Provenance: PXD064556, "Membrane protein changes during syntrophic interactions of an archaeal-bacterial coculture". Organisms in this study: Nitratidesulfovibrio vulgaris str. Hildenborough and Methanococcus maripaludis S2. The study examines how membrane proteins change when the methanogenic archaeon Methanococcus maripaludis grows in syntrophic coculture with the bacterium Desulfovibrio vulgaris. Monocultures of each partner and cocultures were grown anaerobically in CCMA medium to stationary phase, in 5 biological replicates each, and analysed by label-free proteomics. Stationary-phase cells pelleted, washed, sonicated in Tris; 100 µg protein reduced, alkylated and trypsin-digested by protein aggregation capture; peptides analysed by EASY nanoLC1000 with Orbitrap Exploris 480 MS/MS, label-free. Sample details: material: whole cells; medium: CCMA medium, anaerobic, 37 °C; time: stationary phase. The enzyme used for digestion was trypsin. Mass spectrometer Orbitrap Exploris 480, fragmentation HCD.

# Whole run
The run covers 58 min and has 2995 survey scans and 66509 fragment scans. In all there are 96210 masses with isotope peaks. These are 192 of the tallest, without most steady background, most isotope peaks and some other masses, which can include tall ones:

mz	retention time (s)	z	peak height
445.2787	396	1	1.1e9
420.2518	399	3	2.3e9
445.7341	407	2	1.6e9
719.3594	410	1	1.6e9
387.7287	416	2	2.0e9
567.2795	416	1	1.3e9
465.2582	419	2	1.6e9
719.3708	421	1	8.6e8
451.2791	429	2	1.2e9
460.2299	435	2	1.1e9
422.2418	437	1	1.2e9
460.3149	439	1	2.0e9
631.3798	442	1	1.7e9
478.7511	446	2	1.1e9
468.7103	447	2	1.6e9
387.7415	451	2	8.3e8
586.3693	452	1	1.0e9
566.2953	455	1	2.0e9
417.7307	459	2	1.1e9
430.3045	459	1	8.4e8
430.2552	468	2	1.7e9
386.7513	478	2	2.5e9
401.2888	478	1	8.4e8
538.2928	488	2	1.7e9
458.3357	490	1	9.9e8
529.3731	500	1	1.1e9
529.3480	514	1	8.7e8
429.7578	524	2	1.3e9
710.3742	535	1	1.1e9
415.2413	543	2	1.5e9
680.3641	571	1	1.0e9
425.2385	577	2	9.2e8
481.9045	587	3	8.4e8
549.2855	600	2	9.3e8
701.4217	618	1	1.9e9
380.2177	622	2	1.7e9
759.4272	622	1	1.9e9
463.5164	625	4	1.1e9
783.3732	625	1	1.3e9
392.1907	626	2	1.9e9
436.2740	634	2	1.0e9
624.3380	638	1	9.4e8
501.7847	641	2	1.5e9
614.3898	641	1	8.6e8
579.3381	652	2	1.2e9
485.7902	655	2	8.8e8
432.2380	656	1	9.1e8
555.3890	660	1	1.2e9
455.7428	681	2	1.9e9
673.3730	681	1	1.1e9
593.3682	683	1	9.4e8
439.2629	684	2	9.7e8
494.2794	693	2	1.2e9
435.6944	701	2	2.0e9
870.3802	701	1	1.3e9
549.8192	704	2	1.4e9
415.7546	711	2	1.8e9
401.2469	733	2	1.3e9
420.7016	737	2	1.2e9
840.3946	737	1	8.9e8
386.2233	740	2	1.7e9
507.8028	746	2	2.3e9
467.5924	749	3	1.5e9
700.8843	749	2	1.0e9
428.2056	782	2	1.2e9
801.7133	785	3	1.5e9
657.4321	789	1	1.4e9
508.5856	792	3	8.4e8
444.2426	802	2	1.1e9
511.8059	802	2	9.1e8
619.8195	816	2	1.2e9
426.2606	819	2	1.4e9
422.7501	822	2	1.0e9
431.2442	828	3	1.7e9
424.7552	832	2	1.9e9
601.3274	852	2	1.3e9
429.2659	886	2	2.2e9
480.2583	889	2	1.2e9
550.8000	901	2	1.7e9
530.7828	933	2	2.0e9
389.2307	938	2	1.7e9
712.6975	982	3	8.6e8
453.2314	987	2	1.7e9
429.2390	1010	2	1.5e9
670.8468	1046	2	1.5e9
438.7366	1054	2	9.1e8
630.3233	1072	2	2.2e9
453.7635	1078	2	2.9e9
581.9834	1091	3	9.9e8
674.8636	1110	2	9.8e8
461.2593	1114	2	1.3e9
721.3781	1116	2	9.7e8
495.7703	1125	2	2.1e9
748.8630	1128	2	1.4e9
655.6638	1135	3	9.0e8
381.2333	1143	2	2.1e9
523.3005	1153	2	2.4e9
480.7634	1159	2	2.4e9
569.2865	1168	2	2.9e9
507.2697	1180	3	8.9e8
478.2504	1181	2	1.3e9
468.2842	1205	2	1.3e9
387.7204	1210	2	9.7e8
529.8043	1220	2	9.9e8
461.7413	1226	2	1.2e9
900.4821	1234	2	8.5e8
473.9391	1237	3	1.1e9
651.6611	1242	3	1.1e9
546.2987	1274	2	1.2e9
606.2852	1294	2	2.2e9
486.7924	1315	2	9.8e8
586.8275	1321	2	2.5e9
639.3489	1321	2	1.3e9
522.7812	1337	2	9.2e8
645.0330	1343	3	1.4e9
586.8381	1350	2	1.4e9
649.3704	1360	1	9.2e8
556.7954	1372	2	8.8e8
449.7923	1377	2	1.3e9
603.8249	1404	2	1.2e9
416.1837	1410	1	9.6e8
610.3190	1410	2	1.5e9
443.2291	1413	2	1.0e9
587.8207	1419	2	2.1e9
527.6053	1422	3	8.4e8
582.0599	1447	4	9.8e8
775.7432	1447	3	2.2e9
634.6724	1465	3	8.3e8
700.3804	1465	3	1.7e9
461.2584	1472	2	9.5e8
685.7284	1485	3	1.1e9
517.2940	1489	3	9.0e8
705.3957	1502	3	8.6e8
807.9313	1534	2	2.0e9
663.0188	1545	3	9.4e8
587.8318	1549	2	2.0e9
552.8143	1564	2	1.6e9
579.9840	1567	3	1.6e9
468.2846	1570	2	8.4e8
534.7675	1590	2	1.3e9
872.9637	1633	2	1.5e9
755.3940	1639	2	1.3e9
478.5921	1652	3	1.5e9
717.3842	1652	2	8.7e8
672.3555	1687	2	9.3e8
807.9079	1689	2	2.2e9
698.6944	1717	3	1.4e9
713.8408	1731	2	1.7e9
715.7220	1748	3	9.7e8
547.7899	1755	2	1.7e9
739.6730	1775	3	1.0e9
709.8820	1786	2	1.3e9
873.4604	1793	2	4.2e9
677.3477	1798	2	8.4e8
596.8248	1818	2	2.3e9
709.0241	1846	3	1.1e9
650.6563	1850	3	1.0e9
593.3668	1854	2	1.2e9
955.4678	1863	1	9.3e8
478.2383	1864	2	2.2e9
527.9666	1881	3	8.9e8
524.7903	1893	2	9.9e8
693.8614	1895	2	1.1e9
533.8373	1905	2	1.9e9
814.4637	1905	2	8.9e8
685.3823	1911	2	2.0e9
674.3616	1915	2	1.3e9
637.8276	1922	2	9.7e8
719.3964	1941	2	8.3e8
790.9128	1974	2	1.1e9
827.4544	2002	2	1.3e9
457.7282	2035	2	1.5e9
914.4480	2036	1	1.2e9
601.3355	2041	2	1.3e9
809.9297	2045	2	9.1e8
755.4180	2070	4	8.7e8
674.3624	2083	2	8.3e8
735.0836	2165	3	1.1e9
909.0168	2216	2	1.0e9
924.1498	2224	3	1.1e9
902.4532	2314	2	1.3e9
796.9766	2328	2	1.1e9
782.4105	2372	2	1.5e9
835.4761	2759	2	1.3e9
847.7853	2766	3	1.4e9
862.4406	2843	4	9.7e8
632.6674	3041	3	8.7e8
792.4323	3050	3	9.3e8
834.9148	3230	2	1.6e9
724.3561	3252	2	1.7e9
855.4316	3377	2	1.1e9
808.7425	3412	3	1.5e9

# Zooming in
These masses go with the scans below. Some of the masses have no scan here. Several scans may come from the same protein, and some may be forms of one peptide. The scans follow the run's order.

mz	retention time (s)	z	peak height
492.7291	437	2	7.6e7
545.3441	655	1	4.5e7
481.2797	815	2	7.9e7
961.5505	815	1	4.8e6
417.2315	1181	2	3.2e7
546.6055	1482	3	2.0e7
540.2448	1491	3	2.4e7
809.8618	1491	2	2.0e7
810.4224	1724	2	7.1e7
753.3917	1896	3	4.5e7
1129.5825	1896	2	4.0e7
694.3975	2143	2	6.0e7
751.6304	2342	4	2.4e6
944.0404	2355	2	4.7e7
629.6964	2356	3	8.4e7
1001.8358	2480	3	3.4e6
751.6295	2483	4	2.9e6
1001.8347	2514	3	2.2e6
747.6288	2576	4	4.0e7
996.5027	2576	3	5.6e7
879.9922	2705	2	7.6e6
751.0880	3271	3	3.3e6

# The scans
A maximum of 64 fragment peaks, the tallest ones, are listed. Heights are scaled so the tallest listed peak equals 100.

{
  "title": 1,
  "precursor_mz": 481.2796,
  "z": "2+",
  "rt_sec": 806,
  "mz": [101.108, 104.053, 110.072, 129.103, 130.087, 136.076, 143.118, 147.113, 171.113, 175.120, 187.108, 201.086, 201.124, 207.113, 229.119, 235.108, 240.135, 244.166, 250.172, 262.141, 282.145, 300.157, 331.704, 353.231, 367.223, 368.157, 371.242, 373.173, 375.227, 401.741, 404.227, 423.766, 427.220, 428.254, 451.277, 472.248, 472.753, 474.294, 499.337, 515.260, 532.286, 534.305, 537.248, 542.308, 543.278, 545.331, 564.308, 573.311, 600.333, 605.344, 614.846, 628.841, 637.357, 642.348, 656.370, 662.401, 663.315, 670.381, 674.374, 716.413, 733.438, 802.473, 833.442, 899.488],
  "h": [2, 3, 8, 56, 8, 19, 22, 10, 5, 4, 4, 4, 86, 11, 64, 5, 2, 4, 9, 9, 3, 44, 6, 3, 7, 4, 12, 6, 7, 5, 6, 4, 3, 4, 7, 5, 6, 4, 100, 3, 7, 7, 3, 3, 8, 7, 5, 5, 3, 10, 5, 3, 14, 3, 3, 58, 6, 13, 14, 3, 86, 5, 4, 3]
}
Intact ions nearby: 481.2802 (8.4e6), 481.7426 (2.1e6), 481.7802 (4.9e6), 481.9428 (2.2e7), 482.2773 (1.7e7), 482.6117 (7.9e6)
Potential peptides:
* DLAYPVRK, near certain
Protein: Small ribosomal subunit protein bS6 (rpsF, Q72DH3, Nitratidesulfovibrio vulgaris)
What each peak is:
101.11	imm(K)
129.10	y1-H2O+
130.09	y1-NH3+
136.08	imm(Y)
147.11	y1+
201.12	a2+
207.11	int AY-CO
229.12	b2+
235.11	int AY
250.17	y4++
282.15	b3-H2O+
300.16	b3+
331.70	y5++
353.23	int PVR
367.22	y6++
423.77	y7++
499.34	y4+
662.40	y5+
716.41	y6-NH3+
733.44	y6+
Apparently also in the isolation window: AVKEDVKEAVLDK, 3+, precursor 481.94. Ions: b2+ 171.11, y2+ 262.14, y3+ 375.23, b4+ 428.25, y4+ 474.29, b5+ 543.28, y5+ 545.33, b6+ 642.35, y6+ 674.37, y7+ 802.47, b8+ 899.49

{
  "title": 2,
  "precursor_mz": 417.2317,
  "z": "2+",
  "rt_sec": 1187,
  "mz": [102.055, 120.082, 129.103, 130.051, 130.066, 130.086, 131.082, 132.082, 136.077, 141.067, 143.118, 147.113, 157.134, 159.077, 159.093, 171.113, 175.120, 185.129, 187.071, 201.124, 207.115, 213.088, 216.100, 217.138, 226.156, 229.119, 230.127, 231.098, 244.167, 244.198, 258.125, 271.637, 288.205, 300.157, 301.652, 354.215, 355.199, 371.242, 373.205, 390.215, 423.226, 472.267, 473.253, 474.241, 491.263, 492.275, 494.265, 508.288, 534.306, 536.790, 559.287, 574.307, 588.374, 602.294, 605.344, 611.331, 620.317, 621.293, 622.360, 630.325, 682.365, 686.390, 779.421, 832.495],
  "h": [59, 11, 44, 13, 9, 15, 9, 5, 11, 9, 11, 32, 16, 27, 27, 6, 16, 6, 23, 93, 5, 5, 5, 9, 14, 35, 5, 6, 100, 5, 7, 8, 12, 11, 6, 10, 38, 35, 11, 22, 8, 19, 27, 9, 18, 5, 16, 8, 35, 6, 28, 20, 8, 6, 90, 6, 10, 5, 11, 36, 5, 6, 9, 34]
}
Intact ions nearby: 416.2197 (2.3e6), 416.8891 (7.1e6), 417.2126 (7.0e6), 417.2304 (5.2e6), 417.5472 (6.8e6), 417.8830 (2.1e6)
Relative to scan 1, the neutral mass is about 128.10 Da lighter. The peaks in common include that scan's b2+ and b3+. Shifted by that mass: scan 1's y4+ to 371.24 (y3+ here), y5+ to 534.31 (y4+ here), y6+ to 605.34 (y5+ here).
Potential peptides:
* DLAYPVR, likely
Protein: Small ribosomal subunit protein bS6 (rpsF, Q72DH3, Nitratidesulfovibrio vulgaris), if the peptide is right
What each peak is:
136.08	imm(Y)
175.12	y1+
201.12	a2+
229.12	b2+
300.16	b3+
354.22	y3-NH3+
371.24	y3+
534.31	y4+
605.34	y5+
Apparently also in the isolation window: TGEEPLKAFEK, 3+, precursor 416.89. Ions: y1+ 147.11, b2+ 159.08, y3+ 423.23, y4+ 494.27, y5+ 622.36, y7+ 832.50

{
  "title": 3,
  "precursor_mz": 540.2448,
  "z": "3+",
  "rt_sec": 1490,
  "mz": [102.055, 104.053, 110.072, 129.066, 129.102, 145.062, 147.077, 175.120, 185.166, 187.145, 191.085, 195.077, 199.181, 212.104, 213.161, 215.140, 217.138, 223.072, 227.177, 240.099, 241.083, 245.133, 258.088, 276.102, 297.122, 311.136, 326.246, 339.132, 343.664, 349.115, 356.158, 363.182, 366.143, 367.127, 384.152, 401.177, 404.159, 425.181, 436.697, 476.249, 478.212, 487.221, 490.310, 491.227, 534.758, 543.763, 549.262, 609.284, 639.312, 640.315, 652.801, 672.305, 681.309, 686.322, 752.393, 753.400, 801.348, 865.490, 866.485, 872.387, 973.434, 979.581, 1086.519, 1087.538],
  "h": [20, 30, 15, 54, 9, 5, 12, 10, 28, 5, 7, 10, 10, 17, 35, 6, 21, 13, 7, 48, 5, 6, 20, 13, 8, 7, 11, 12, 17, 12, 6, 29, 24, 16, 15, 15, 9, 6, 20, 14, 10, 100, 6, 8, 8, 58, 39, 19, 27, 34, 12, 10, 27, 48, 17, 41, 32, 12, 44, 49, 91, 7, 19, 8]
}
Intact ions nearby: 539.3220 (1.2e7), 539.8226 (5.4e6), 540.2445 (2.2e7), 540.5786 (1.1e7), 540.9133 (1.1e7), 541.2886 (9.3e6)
Potential peptides:
* EQGSMITADHWGMR, near certain
Protein: Small ribosomal subunit protein bS6 (rpsF, Q72DH3, Nitratidesulfovibrio vulgaris)
What each peak is:
102.06	a1+
104.05	imm(M)
110.07	imm(H)
145.06	int GS
175.12	y1+
187.15	int IT-CO
215.14	int IT
217.14	int MI-CO
240.10	b2-H2O+
241.08	b2-NH3+
245.13	int MI
276.10	int GSM
297.12	b3-H2O+
343.66	y5++
363.18	y3+
384.15	b4-H2O+
401.18	y6++
404.16	int QGSM
425.18	int TADH
436.70	y7++
478.21	y8-H2O++
487.22	y8++
534.76	y9-H2O++
543.76	y9++
549.26	y4+
609.28	y10++
652.80	y11++
672.31	y12-H2O++
681.31	y12++
686.32	y5+
801.35	y6+
872.39	y7+
973.43	y8+
1086.52	y9+
Apparently also in the isolation window: VLILYGGGSAK, 2+, precursor 539.32. Ions: b2+ 213.16, b3+ 326.25, y6+ 476.25, y7+ 639.31, y8+ 752.39

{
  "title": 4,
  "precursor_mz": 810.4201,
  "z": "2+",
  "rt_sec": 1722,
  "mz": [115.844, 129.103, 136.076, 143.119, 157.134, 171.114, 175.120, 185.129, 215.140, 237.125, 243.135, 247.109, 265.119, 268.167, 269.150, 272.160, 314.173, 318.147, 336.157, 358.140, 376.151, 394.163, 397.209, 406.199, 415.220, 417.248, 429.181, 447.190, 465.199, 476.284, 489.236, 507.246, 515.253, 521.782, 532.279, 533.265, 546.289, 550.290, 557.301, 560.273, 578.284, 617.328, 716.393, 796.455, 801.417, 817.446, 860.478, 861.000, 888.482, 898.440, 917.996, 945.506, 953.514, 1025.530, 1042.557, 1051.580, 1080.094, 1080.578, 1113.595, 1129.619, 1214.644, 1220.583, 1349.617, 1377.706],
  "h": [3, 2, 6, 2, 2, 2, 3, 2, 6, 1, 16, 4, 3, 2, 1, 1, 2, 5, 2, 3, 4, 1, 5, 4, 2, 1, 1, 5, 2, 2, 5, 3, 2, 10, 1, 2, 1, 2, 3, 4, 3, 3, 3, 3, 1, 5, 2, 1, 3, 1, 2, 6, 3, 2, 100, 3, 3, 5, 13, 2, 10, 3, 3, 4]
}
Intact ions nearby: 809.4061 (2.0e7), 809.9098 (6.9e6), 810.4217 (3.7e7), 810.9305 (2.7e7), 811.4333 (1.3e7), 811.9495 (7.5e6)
Potential peptides:
* LEYTAPGATVAELER, near certain
Protein: Small ribosomal subunit protein bS6 (rpsF, Q72DH3, Nitratidesulfovibrio vulgaris)
What each peak is:
136.08	imm(Y)
143.12	int VA-CO
171.11	int VA
175.12	y1+
215.14	a2+
237.13	int YT-CO
243.14	b2+
247.11	int YT-H2O
265.12	int YT
272.16	int ATV
314.17	int AEL
318.15	int YTA-H2O
336.16	int YTA
376.15	int EYT-H2O
394.16	int EYT
406.20	b3+
417.25	y3+
465.20	int EYTA
489.24	b4-H2O+
507.25	b4+
521.78	y10++
546.29	y4+
550.29	a5+
557.30	y11++
560.27	b5-H2O+
578.28	b5+
617.33	y5+
716.39	y6+
801.42	precursor-H2O++
817.45	y7+
888.48	y8+
945.51	y9+
1025.53	y10-NH3+
1042.56	y10+
1113.60	y11+
1214.64	y12+
1377.71	y13+

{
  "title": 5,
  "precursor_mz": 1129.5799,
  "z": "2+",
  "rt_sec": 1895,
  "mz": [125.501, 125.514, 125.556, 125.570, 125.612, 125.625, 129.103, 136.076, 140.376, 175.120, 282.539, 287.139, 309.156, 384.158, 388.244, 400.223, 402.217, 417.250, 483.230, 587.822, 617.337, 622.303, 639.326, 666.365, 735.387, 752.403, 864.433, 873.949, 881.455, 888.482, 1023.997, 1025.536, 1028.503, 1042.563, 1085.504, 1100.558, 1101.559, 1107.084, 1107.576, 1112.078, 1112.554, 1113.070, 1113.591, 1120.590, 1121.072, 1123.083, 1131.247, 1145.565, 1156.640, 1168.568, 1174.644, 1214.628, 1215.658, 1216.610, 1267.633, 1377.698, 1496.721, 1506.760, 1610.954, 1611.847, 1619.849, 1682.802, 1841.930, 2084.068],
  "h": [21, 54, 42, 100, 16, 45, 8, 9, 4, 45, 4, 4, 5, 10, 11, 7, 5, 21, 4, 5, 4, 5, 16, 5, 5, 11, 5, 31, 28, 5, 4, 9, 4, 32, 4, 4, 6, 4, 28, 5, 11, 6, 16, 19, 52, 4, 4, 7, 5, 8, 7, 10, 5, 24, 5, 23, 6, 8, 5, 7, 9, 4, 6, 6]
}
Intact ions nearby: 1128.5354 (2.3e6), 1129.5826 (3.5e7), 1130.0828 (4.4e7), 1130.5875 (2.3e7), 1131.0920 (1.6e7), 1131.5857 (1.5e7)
Compared with scan 4, the neutral mass is about 638.32 Da heavier. Shared peaks include that scan's y1+, y3+, y5+, y8+, y10+, y11+, y12+ and y13+. Shifted by that mass: that scan's b2+ to 881.46 (b7+ here), b4+ to 1145.57 (b9+ here), b5+ to 1216.61 (b10+ here).
Potential peptides:
* GYYVRLEYTAPGATVAELER, near certain
Protein: Small ribosomal subunit protein bS6 (rpsF, Q72DH3, Nitratidesulfovibrio vulgaris)
What each peak is:
136.08	imm(Y)
175.12	y1+
287.14	y2-NH3+
384.16	b3+
400.22	y3-NH3+
417.25	y3+
483.23	b4+
617.34	y5+
622.30	b5-NH3+
639.33	b5+
735.39	b6-NH3+
752.40	b6+
864.43	b7-NH3+
881.46	b7+
888.48	y8+
1025.54	y10-NH3+
1042.56	y10+
1113.59	y11+
1120.59	precursor-H2O++
1121.07	precursor-NH3++
1145.57	b9+
1214.63	y12+
1216.61	b10+
1377.70	y13+
1506.76	y14+
1619.85	y15+
1841.93	b17+
2084.07	b19+

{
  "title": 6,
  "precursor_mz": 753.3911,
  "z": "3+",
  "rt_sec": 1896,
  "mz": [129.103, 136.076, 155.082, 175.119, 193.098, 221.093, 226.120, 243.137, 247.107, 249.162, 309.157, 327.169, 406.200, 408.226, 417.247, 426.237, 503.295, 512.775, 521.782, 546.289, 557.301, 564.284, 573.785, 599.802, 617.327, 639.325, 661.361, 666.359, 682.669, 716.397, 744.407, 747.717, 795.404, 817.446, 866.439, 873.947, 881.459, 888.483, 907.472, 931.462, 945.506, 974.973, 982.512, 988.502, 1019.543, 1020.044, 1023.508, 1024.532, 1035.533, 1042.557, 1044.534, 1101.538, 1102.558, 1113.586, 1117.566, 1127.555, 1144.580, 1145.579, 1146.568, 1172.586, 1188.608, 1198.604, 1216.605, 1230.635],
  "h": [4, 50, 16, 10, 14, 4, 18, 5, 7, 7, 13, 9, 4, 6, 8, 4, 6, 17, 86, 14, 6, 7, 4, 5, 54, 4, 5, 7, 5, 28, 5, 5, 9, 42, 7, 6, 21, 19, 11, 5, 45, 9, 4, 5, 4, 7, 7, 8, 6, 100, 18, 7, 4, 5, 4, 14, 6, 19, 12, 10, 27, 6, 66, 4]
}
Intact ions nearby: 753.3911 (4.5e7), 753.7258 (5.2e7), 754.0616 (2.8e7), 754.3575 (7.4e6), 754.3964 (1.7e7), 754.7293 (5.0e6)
The same neutral mass as scan 5, in a different charge state and at about the same time. The peaks in common include scan 5's b9+, b10+, y1+, y3+, y5+, y8+, y10+ and y11+.
Potential peptides:
* GYYVRLEYTAPGATVAELER, near certain
Protein: Small ribosomal subunit protein bS6 (rpsF, Q72DH3, Nitratidesulfovibrio vulgaris)
What each peak is:
136.08	imm(Y)
155.08	int PG
175.12	y1+
193.10	a2+
221.09	b2+
226.12	int APG
243.14	int LE
327.17	int TAPG
406.20	int LEY
417.25	y3+
426.24	int PGATV
512.78	y10-H2O++
521.78	y10++
546.29	y4+
557.30	y11++
564.28	b9-H2O++
599.80	b10-H2O++
617.33	y5+
639.33	b5+
716.40	y6+
747.72	precursor-NH3+++
817.45	y7+
881.46	b7+
888.48	y8+
945.51	y9+
1019.54	y18++
1020.04	y18++ M+1
1042.56	y10+
1113.59	y11+
1117.57	a9+
1127.56	b9-H2O+
1145.58	b9+
1188.61	a10+
1198.60	b10-H2O+
1216.61	b10+

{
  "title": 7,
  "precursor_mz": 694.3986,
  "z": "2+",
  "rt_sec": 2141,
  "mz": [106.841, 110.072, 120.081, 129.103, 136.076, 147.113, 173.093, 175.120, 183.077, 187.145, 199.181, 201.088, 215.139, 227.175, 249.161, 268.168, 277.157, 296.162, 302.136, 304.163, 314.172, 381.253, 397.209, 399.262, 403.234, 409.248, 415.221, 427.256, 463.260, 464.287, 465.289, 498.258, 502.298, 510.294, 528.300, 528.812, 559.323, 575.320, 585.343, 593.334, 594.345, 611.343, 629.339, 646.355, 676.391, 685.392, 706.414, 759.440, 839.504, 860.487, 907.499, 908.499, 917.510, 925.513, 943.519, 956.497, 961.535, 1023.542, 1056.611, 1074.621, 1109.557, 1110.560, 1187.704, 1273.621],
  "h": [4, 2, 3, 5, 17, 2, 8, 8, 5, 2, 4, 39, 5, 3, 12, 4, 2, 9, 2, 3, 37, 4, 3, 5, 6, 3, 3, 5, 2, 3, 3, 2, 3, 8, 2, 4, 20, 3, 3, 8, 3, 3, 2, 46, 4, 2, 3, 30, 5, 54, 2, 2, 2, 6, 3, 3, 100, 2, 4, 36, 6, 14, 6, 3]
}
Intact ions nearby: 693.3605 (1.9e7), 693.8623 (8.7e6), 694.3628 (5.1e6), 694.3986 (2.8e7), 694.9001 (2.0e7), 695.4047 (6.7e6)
Potential peptides:
* EALLTTLSGVVER, near certain
Protein: Small ribosomal subunit protein bS6 (rpsF, Q72DH3, Nitratidesulfovibrio vulgaris)
What each peak is:
173.09	a2+
175.12	y1+
183.08	b2-H2O+
187.15	int LT-CO
199.18	int LL-CO
201.09	b2+
215.14	int LT
227.18	int LL
296.16	b3-H2O+
304.16	y2+
314.17	b3+
399.26	a4+
403.23	y3+
409.25	b4-H2O+
427.26	b4+
502.30	y4+
510.29	b5-H2O+
528.30	b5+
528.81	y10-H2O++
559.32	y5+
611.34	b6-H2O+
646.36	y6+
685.39	precursor-H2O++
759.44	y7+
860.49	y8+
943.52	y9-H2O+
961.54	y9+
1056.61	y10-H2O+
1074.62	y10+
1187.70	y11+

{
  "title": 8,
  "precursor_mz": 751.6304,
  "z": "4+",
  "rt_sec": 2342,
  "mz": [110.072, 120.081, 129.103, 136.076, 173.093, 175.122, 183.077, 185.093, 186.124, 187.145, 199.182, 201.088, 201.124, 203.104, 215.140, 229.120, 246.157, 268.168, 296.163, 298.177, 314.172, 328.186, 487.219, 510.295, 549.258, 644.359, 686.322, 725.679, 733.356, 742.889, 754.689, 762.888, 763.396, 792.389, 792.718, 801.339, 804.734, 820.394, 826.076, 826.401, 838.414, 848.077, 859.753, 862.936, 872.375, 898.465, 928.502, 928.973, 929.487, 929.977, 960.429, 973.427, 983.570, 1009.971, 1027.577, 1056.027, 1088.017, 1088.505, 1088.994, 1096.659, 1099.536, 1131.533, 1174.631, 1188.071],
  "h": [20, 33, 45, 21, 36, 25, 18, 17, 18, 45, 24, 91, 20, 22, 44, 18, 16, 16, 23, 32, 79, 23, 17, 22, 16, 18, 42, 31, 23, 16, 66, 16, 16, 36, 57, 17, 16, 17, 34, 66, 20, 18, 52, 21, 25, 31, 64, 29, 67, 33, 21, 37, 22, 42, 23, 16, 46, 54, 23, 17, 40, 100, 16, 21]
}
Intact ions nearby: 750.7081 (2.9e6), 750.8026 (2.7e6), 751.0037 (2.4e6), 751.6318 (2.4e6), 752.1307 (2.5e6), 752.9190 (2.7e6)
Compared with scan 3, the neutral mass is about 1384.78 Da heavier. Recurring here: scan 3's y1+, y4+, y5+, y6+, y7+, y8+ and y8++.
Potential peptides:
* EALLTTLSGVVEREQGSM[Oxidation]ITADHWGMR, near certain
Protein: Small ribosomal subunit protein bS6 (rpsF, Q72DH3, Nitratidesulfovibrio vulgaris)
What each peak is:
110.07	imm(H)
173.09	a2+
175.12	y1+
183.08	b2-H2O+
185.09	int TT-H2O
187.15	int LT-CO
201.09	b2+
201.12	int LS
203.10	int TT
215.14	int LT
229.12	int VE
296.16	b3-H2O+
314.17	b3+
328.19	int VVE
487.22	y8++
510.30	b5-H2O+
549.26	y4+
686.32	y5+
725.68	y19+++
754.69	y20+++
792.39	y21+++
792.72	y21+++ M+1
801.34	y6+
826.08	y22+++
859.75	y23+++
872.38	y7+
960.43	y16++
973.43	y8+
1009.97	y17++
1088.02	y19++
1099.54	y20-CH4SO++
1131.53	y20++
1188.07	y21++

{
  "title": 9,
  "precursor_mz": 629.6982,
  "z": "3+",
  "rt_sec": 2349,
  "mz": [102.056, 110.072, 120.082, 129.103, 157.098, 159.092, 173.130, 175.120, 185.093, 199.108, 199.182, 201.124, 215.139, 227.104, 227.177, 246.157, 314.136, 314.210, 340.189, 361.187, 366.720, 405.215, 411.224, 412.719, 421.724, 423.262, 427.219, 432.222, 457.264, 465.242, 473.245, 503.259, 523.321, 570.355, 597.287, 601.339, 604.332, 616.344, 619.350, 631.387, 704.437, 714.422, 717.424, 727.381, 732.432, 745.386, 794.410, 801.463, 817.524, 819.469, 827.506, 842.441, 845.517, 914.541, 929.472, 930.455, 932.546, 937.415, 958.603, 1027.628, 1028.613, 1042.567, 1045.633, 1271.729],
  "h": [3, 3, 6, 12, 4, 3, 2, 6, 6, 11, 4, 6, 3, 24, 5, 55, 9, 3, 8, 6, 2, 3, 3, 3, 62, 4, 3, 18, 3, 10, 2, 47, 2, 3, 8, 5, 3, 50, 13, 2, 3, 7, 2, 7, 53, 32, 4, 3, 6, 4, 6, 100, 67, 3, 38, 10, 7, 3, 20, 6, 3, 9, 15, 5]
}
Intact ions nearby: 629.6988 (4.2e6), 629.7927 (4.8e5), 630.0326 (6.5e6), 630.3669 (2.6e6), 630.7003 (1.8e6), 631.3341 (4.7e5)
Potential peptides:
* KFETLLLLSPELAADAR, near certain
Protein: Small ribosomal subunit protein bS6 (rpsF, Q72DH3, Nitratidesulfovibrio vulgaris)
What each peak is:
102.06	imm(E)
120.08	imm(F)
157.10	int SP-CO
173.13	int LS-CO
175.12	y1+
185.09	int SP
199.11	int PE-CO
199.18	int LL-CO
201.12	int LS
215.14	int TL
227.10	int PE
227.18	int LL
246.16	y2+
314.14	int SPE
314.21	int LLS
340.19	int PEL
361.19	y3+
366.72	b6++
405.22	b3+
411.22	int PELA
412.72	y8-H2O++
421.72	y8++
423.26	b7++
427.22	int LSPE
432.22	y4+
465.24	y9++
503.26	y5+
523.32	b9++
597.29	int PELAAD
601.34	b5-H2O+
616.34	y6+
619.35	b5+
704.44	a6+
714.42	b6-H2O+
727.38	y7-H2O+
732.43	b6+
745.39	y7+
817.52	a7+
827.51	b7-H2O+
842.44	y8+
845.52	b7+
929.47	y9+
958.60	b8+
1027.63	b9-H2O+
1028.61	b9-NH3+
1042.57	y10+
1045.63	b9+
1271.73	b11+

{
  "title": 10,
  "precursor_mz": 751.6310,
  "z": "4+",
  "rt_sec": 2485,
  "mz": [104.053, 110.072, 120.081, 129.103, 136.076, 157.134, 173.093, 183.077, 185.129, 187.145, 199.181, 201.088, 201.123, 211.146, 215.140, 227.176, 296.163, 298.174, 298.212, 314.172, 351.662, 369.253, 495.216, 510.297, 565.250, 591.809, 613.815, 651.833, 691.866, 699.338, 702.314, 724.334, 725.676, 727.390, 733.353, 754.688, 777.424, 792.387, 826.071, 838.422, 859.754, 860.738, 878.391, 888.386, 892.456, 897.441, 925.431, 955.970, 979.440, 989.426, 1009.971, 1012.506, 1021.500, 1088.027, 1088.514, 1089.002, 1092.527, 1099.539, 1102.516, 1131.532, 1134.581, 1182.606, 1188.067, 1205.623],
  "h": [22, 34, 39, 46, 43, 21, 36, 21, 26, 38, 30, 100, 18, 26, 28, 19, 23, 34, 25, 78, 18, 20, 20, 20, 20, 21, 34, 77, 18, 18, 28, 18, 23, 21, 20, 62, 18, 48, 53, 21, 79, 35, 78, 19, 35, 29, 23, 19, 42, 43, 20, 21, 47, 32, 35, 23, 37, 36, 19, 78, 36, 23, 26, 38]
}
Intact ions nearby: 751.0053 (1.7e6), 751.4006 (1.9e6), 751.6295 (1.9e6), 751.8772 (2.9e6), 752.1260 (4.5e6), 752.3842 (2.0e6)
Same precursor as scan 8, but 2 min later. A modification may sit on another residue here, which would move the fragments between the two sites. Shared peaks include scan 8's y19++, y19+++, y20++, y20+++, y21++, y21+++, y22+++ and y23+++.
Potential peptides:
* EALLTTLSGVVEREQGSMITADHWGM[Oxidation]R, near certain
Protein: Small ribosomal subunit protein bS6 (rpsF, Q72DH3, Nitratidesulfovibrio vulgaris)
What each peak is:
104.05	imm(M)
110.07	imm(H)
173.09	a2+
183.08	b2-H2O+
187.15	int LT-CO
199.18	int LL-CO
201.09	b2+
201.12	int LS
215.14	int LT
227.18	int LL
296.16	b3-H2O+
314.17	b3+
351.66	y5++
495.22	y8++
510.30	b5-H2O+
565.25	y4+
702.31	y5+
725.68	y19+++
754.69	y20+++
792.39	y21+++
826.07	y22+++
859.75	y23+++
888.39	y7+
897.44	y24+++
925.43	y8-CH4SO+
989.43	y8+
1009.97	y17++
1088.03	y19++
1102.52	y9+
1131.53	y20++
1188.07	y21++
Apparently also in the isolation window: ALLALEDGFVLEGR, 2+, precursor 751.92. Ions: b2+ 185.13, b3+ 298.21, b4+ 369.25, y7+ 777.42, y8+ 892.46, y9+ 1021.50, y10+ 1134.58, y11+ 1205.62

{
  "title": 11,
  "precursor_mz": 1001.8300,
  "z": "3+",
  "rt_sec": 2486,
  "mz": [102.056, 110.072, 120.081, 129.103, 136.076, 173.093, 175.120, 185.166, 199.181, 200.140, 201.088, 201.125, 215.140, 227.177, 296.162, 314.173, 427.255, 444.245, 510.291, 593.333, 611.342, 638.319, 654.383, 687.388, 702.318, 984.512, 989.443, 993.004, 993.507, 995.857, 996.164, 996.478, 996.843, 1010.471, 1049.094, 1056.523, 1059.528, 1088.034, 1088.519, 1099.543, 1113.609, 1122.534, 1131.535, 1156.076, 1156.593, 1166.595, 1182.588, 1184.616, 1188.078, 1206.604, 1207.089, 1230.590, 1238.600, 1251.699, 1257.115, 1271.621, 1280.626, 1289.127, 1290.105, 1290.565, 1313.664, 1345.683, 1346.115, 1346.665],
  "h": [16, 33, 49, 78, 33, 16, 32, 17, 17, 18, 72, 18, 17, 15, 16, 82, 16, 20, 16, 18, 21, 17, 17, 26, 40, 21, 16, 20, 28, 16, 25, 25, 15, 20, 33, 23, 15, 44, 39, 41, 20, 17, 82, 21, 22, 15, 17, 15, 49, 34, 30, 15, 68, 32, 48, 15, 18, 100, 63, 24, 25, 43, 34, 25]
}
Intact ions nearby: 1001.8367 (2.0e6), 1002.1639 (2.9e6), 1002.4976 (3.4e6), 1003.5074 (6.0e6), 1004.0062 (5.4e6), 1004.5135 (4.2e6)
The same neutral mass as scan 8, in a different charge state, but 2 min later. A modification may sit on another residue here, which would move the fragments between the two sites. Recurring here: scan 8's b2+, b3+, y1+, y20++ and y21++.
Potential peptides:
* EALLTTLSGVVEREQGSMITADHWGM[Oxidation]R, very likely
Protein: Small ribosomal subunit protein bS6 (rpsF, Q72DH3, Nitratidesulfovibrio vulgaris)
What each peak is:
102.06	a1+
110.07	imm(H)
173.09	a2+
175.12	y1+
201.09	b2+
296.16	b3-H2O+
314.17	b3+
427.26	b4+
510.29	b5-H2O+
611.34	b6-H2O+
638.32	y5-CH4SO+
702.32	y5+
989.44	y8+
996.16	precursor-NH3+++
1122.53	y20-H2O++
1131.54	y20++
1156.08	y21-CH4SO++
1188.08	y21++
1206.60	y22-CH4SO++
1238.60	y22++
1257.12	y23-CH4SO++
1280.63	y23-NH3++
1289.13	y23++
1313.66	y24-CH4SO++
1345.68	y24++

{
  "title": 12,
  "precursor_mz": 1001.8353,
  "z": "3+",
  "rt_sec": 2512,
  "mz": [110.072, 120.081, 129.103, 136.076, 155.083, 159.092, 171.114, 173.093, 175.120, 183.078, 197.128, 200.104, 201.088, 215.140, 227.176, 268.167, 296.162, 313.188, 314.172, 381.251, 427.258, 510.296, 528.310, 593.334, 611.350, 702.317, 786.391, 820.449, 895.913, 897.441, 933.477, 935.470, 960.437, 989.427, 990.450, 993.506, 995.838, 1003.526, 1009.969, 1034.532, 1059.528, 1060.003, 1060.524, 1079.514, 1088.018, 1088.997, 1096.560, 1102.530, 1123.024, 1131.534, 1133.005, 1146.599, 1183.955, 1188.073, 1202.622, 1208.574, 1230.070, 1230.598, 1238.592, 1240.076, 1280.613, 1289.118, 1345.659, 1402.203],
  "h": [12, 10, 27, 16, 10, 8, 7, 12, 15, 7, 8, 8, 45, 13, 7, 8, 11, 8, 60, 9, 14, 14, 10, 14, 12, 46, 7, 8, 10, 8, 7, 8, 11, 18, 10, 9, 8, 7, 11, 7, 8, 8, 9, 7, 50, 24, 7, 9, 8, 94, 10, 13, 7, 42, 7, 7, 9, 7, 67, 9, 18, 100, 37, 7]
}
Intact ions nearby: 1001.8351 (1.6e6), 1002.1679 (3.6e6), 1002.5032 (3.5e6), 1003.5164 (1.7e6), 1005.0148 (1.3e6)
Same neutral mass as scan 8, at another charge, but 3 min later. A modification may sit on another residue here, which would move the fragments between the two sites. The peaks in common include that scan's b2+, b3+, y1+, y16++, y17++, y19++, y20++ and y21++.
Potential peptides:
* EALLTTLSGVVEREQGSMITADHWGM[Oxidation]R, near certain
Protein: Small ribosomal subunit protein bS6 (rpsF, Q72DH3, Nitratidesulfovibrio vulgaris)
What each peak is:
110.07	imm(H)
159.09	imm(W)
173.09	a2+
175.12	y1+
183.08	b2-H2O+
197.13	int LT-H2O
201.09	b2+
215.14	int LT
227.18	int LL
296.16	b3-H2O+
314.17	b3+
427.26	b4+
510.30	b5-H2O+
528.31	b5+
611.35	b6-H2O+
702.32	y5+
895.91	y15++
897.44	y24+++
960.44	y16++
989.43	y8+
995.84	precursor-H2O+++
1009.97	y17++
1079.51	y19-NH3++
1088.02	y19++
1102.53	y9+
1123.02	y20-NH3++
1131.53	y20++
1188.07	y21++
1230.07	y22-NH3++
1238.59	y22++
1280.61	y23-NH3++
1289.12	y23++
1345.66	y24++
1402.20	y25++

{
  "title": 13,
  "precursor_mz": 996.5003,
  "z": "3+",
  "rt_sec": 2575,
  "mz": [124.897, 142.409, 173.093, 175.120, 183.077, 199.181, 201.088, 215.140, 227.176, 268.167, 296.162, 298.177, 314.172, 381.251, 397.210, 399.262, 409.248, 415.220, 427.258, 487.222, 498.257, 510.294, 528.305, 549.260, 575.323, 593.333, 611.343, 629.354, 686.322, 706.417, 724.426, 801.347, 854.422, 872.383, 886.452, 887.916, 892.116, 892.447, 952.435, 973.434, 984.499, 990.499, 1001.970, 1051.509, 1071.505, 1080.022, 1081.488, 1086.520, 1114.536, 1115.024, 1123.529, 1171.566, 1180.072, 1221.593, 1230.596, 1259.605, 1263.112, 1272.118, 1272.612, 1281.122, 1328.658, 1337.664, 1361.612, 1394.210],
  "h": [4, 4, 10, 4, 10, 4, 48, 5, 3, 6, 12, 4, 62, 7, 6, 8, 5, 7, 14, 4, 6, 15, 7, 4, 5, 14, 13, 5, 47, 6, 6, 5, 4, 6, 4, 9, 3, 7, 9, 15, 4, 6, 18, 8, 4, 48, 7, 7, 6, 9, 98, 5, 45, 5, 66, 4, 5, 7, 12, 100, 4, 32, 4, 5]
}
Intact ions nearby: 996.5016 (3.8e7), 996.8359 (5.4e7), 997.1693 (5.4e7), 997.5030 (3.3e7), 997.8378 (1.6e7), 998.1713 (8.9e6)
Relative to scan 11, the neutral mass is about 15.99 Da lighter. Recurring here: scan 11's b2+, b3+, b4+ and y1+. Shifted by that mass, divided by the ion's charge: that scan's y5+ to 686.32, y8+ to 973.43, y20++ to 1123.53, y21++ to 1180.07, y22++ to 1230.60.
Potential peptides:
* EALLTTLSGVVEREQGSMITADHWGMR, near certain
Protein: Small ribosomal subunit protein bS6 (rpsF, Q72DH3, Nitratidesulfovibrio vulgaris)
What each peak is:
173.09	a2+
175.12	y1+
183.08	b2-H2O+
199.18	int LL-CO
201.09	b2+
215.14	int LT
227.18	int LL
296.16	b3-H2O+
314.17	b3+
399.26	a4+
409.25	b4-H2O+
427.26	b4+
487.22	y8++
510.29	b5-H2O+
528.31	b5+
549.26	y4+
611.34	b6-H2O+
629.35	b6+
686.32	y5+
724.43	b7-H2O+
801.35	y6+
872.38	y7+
887.92	y15++
892.12	y24+++
892.45	y24+++ M+1
952.44	y16++
973.43	y8+
990.50	precursor-H2O+++
1001.97	y17++
1051.51	y18++
1071.51	y19-NH3++
1080.02	y19++
1086.52	y9+
1114.54	y20-H2O++
1115.02	y20-NH3++
1123.53	y20++
1171.57	y21-NH3++
1180.07	y21++
1221.59	y22-H2O++
1230.60	y22++
1272.12	y23-H2O++
1272.61	y23-NH3++
1281.12	y23++
1328.66	y24-H2O++
1337.66	y24++
1361.61	y12+
1394.21	y25++

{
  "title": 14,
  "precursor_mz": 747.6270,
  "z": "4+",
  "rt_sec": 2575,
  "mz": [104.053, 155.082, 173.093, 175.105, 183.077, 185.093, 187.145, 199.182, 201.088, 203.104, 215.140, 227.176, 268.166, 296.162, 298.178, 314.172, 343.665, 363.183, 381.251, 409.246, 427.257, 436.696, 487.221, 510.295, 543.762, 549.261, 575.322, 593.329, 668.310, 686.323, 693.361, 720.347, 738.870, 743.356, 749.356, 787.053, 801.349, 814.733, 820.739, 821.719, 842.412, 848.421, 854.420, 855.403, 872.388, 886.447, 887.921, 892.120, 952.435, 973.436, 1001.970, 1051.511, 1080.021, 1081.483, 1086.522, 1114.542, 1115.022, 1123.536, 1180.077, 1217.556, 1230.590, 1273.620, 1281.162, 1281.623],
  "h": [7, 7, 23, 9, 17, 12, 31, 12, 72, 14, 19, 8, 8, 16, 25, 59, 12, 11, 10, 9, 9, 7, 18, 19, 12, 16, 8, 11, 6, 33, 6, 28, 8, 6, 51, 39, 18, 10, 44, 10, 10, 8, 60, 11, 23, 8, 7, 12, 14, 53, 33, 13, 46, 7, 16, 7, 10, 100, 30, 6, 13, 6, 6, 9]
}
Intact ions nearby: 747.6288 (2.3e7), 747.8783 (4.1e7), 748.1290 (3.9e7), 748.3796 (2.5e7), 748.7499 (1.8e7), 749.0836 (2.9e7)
The same neutral mass as scan 13, at another charge and at about the same time. The peaks in common include scan 13's y16++, y17++, y18++, y19++, y20++, y21++, y22++ and y24+++.
Potential peptides:
* EALLTTLSGVVEREQGSMITADHWGMR, near certain
Protein: Small ribosomal subunit protein bS6 (rpsF, Q72DH3, Nitratidesulfovibrio vulgaris)
What each peak is:
104.05	imm(M)
173.09	a2+
183.08	b2-H2O+
185.09	int TT-H2O
187.15	int LT-CO
199.18	int LL-CO
201.09	b2+
203.10	int TT
215.14	int LT
227.18	int LL
296.16	b3-H2O+
314.17	b3+
343.67	y5++
363.18	y3+
409.25	b4-H2O+
427.26	b4+
436.70	y7++
487.22	y8++
510.30	b5-H2O+
543.76	y9++
549.26	y4+
668.31	y17+++
686.32	y5+
720.35	y19+++
749.36	y20+++
787.05	y21+++
801.35	y6+
820.74	y22+++
854.42	y23+++
872.39	y7+
887.92	y15++
892.12	y24+++
952.44	y16++
973.44	y8+
1001.97	y17++
1051.51	y18++
1080.02	y19++
1086.52	y9+
1115.02	y20-NH3++
1123.54	y20++
1180.08	y21++
1217.56	y10+
1230.59	y22++

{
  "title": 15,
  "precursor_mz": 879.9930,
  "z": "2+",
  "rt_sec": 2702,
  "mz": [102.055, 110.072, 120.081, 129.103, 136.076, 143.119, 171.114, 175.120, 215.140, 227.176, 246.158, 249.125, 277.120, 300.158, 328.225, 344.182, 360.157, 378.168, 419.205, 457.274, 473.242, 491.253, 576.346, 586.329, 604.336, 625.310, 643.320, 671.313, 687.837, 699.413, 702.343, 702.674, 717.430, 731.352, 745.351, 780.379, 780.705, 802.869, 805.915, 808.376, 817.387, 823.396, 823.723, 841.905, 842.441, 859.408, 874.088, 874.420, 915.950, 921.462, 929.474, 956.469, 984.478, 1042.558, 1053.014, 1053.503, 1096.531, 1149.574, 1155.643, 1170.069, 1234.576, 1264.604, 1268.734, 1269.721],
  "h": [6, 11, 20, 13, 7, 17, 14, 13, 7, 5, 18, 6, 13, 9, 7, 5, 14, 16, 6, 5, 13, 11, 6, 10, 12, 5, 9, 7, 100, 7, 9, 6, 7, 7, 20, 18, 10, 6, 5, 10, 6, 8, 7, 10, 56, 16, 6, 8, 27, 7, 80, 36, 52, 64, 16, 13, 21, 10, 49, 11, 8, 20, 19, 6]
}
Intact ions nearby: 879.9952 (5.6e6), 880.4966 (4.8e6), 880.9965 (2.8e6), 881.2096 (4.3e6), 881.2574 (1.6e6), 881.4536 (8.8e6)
Relative to scan 9, this peptide measures about 128.10 Da lighter. Recurring here: scan 9's y1+, y2+, y8+, y9+ and y10+. Moved by the same mass: that scan's b3+ to 277.12 (b2+ here), b5+ to 491.25 (b4+ here), b6+ to 604.34 (b5+ here).
Potential peptides:
* FETLLLLSPELAADAR, near certain
Protein: Small ribosomal subunit protein bS6 (rpsF, Q72DH3, Nitratidesulfovibrio vulgaris)
What each peak is:
102.06	imm(E)
120.08	imm(F)
175.12	y1+
215.14	int TL
227.18	int LL
246.16	y2+
249.13	a2+
277.12	b2+
328.23	int TLL
344.18	int ETL
360.16	b3-H2O+
378.17	b3+
473.24	b4-H2O+
491.25	b4+
576.35	a5+
586.33	b5-H2O+
604.34	b5+
699.41	b6-H2O+
842.44	y8+
929.47	y9+
1042.56	y10+
1155.64	y11+
1268.73	y12+

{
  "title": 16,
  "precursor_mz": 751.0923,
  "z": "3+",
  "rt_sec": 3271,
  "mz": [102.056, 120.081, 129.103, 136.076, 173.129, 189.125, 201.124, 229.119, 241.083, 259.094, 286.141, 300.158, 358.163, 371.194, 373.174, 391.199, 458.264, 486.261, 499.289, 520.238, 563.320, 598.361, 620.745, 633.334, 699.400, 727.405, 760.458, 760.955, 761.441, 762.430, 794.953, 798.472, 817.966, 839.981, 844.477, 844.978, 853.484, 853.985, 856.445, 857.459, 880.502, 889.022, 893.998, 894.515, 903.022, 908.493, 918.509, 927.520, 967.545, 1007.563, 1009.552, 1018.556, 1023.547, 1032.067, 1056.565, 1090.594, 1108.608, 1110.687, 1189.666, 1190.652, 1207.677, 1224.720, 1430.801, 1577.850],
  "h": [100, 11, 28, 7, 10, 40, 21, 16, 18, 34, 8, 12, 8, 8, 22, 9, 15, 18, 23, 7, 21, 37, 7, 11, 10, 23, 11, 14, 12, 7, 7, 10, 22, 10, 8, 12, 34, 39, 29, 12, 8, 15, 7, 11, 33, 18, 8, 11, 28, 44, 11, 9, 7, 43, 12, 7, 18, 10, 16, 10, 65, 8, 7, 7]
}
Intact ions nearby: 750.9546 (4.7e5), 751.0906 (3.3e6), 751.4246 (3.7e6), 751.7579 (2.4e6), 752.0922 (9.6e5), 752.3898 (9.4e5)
Potential peptides:
* ISDGIFKFVTVKLADAVEEVA, very likely
Protein: Small ribosomal subunit protein bS6 (rpsF, Q72DH3, Nitratidesulfovibrio vulgaris)
What each peak is:
102.06	imm(E)
120.08	imm(F)
173.13	a2+
189.13	y2+
201.12	b2+
229.12	int VE
241.08	int EE-H2O
259.09	int EE
286.14	int DGI
300.16	y3-H2O+
358.16	int VEE
371.19	int LADA
373.17	b4+
458.26	a5+
486.26	b5+
563.32	y11-H2O++
633.33	b6+
760.46	b14++
760.96	b14++ M+1
817.97	b15++
844.48	b16-H2O++
844.98	b16-NH3++
853.48	b16++
853.99	b16++ M+1
880.50	a8+
894.52	b17-NH3++
903.02	b17++
908.49	b8+
967.55	b18++
1007.56	b9+
1023.55	b19-NH3++
1032.07	b19++
1090.59	b10-H2O+
1108.61	b10+
1189.67	b11-H2O+
1190.65	b11-NH3+
1207.68	b11+

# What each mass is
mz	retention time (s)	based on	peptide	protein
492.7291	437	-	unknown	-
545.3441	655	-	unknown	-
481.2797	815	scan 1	DLAYPVRK	rpsF
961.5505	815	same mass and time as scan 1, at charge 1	DLAYPVRK	rpsF
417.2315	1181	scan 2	DLAYPVR (uncertain)	rpsF, if the peptide is right
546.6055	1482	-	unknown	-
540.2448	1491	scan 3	EQGSMITADHWGMR	rpsF
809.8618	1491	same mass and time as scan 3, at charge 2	EQGSMITADHWGMR	rpsF
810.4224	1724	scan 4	LEYTAPGATVAELER	rpsF
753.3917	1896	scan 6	GYYVRLEYTAPGATVAELER	rpsF
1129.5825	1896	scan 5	GYYVRLEYTAPGATVAELER	rpsF
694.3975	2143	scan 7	EALLTTLSGVVER	rpsF
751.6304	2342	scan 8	EALLTTLSGVVEREQGSM[Oxidation]ITADHWGMR	rpsF
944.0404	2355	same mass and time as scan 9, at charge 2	KFETLLLLSPELAADAR	rpsF
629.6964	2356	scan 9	KFETLLLLSPELAADAR	rpsF
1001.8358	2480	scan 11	EALLTTLSGVVEREQGSMITADHWGM[Oxidation]R	rpsF
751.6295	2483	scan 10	EALLTTLSGVVEREQGSMITADHWGM[Oxidation]R	rpsF
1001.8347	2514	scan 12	EALLTTLSGVVEREQGSMITADHWGM[Oxidation]R	rpsF
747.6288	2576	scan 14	EALLTTLSGVVEREQGSMITADHWGMR	rpsF
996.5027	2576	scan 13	EALLTTLSGVVEREQGSMITADHWGMR	rpsF
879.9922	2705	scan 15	FETLLLLSPELAADAR	rpsF
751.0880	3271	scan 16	ISDGIFKFVTVKLADAVEEVA	rpsF

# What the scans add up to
- Scans 1, 3, 4, 5, 6, 7, 8, 9, 10, 11, 12, 13, 14, 15 and 16: 9 peptides of Small ribosomal subunit protein bS6 (rpsF, Q72DH3, Nitratidesulfovibrio vulgaris). These scans cover residues 3-54, 58-77 and 81-101 of its 101 residues. Scan 2 may belong here too.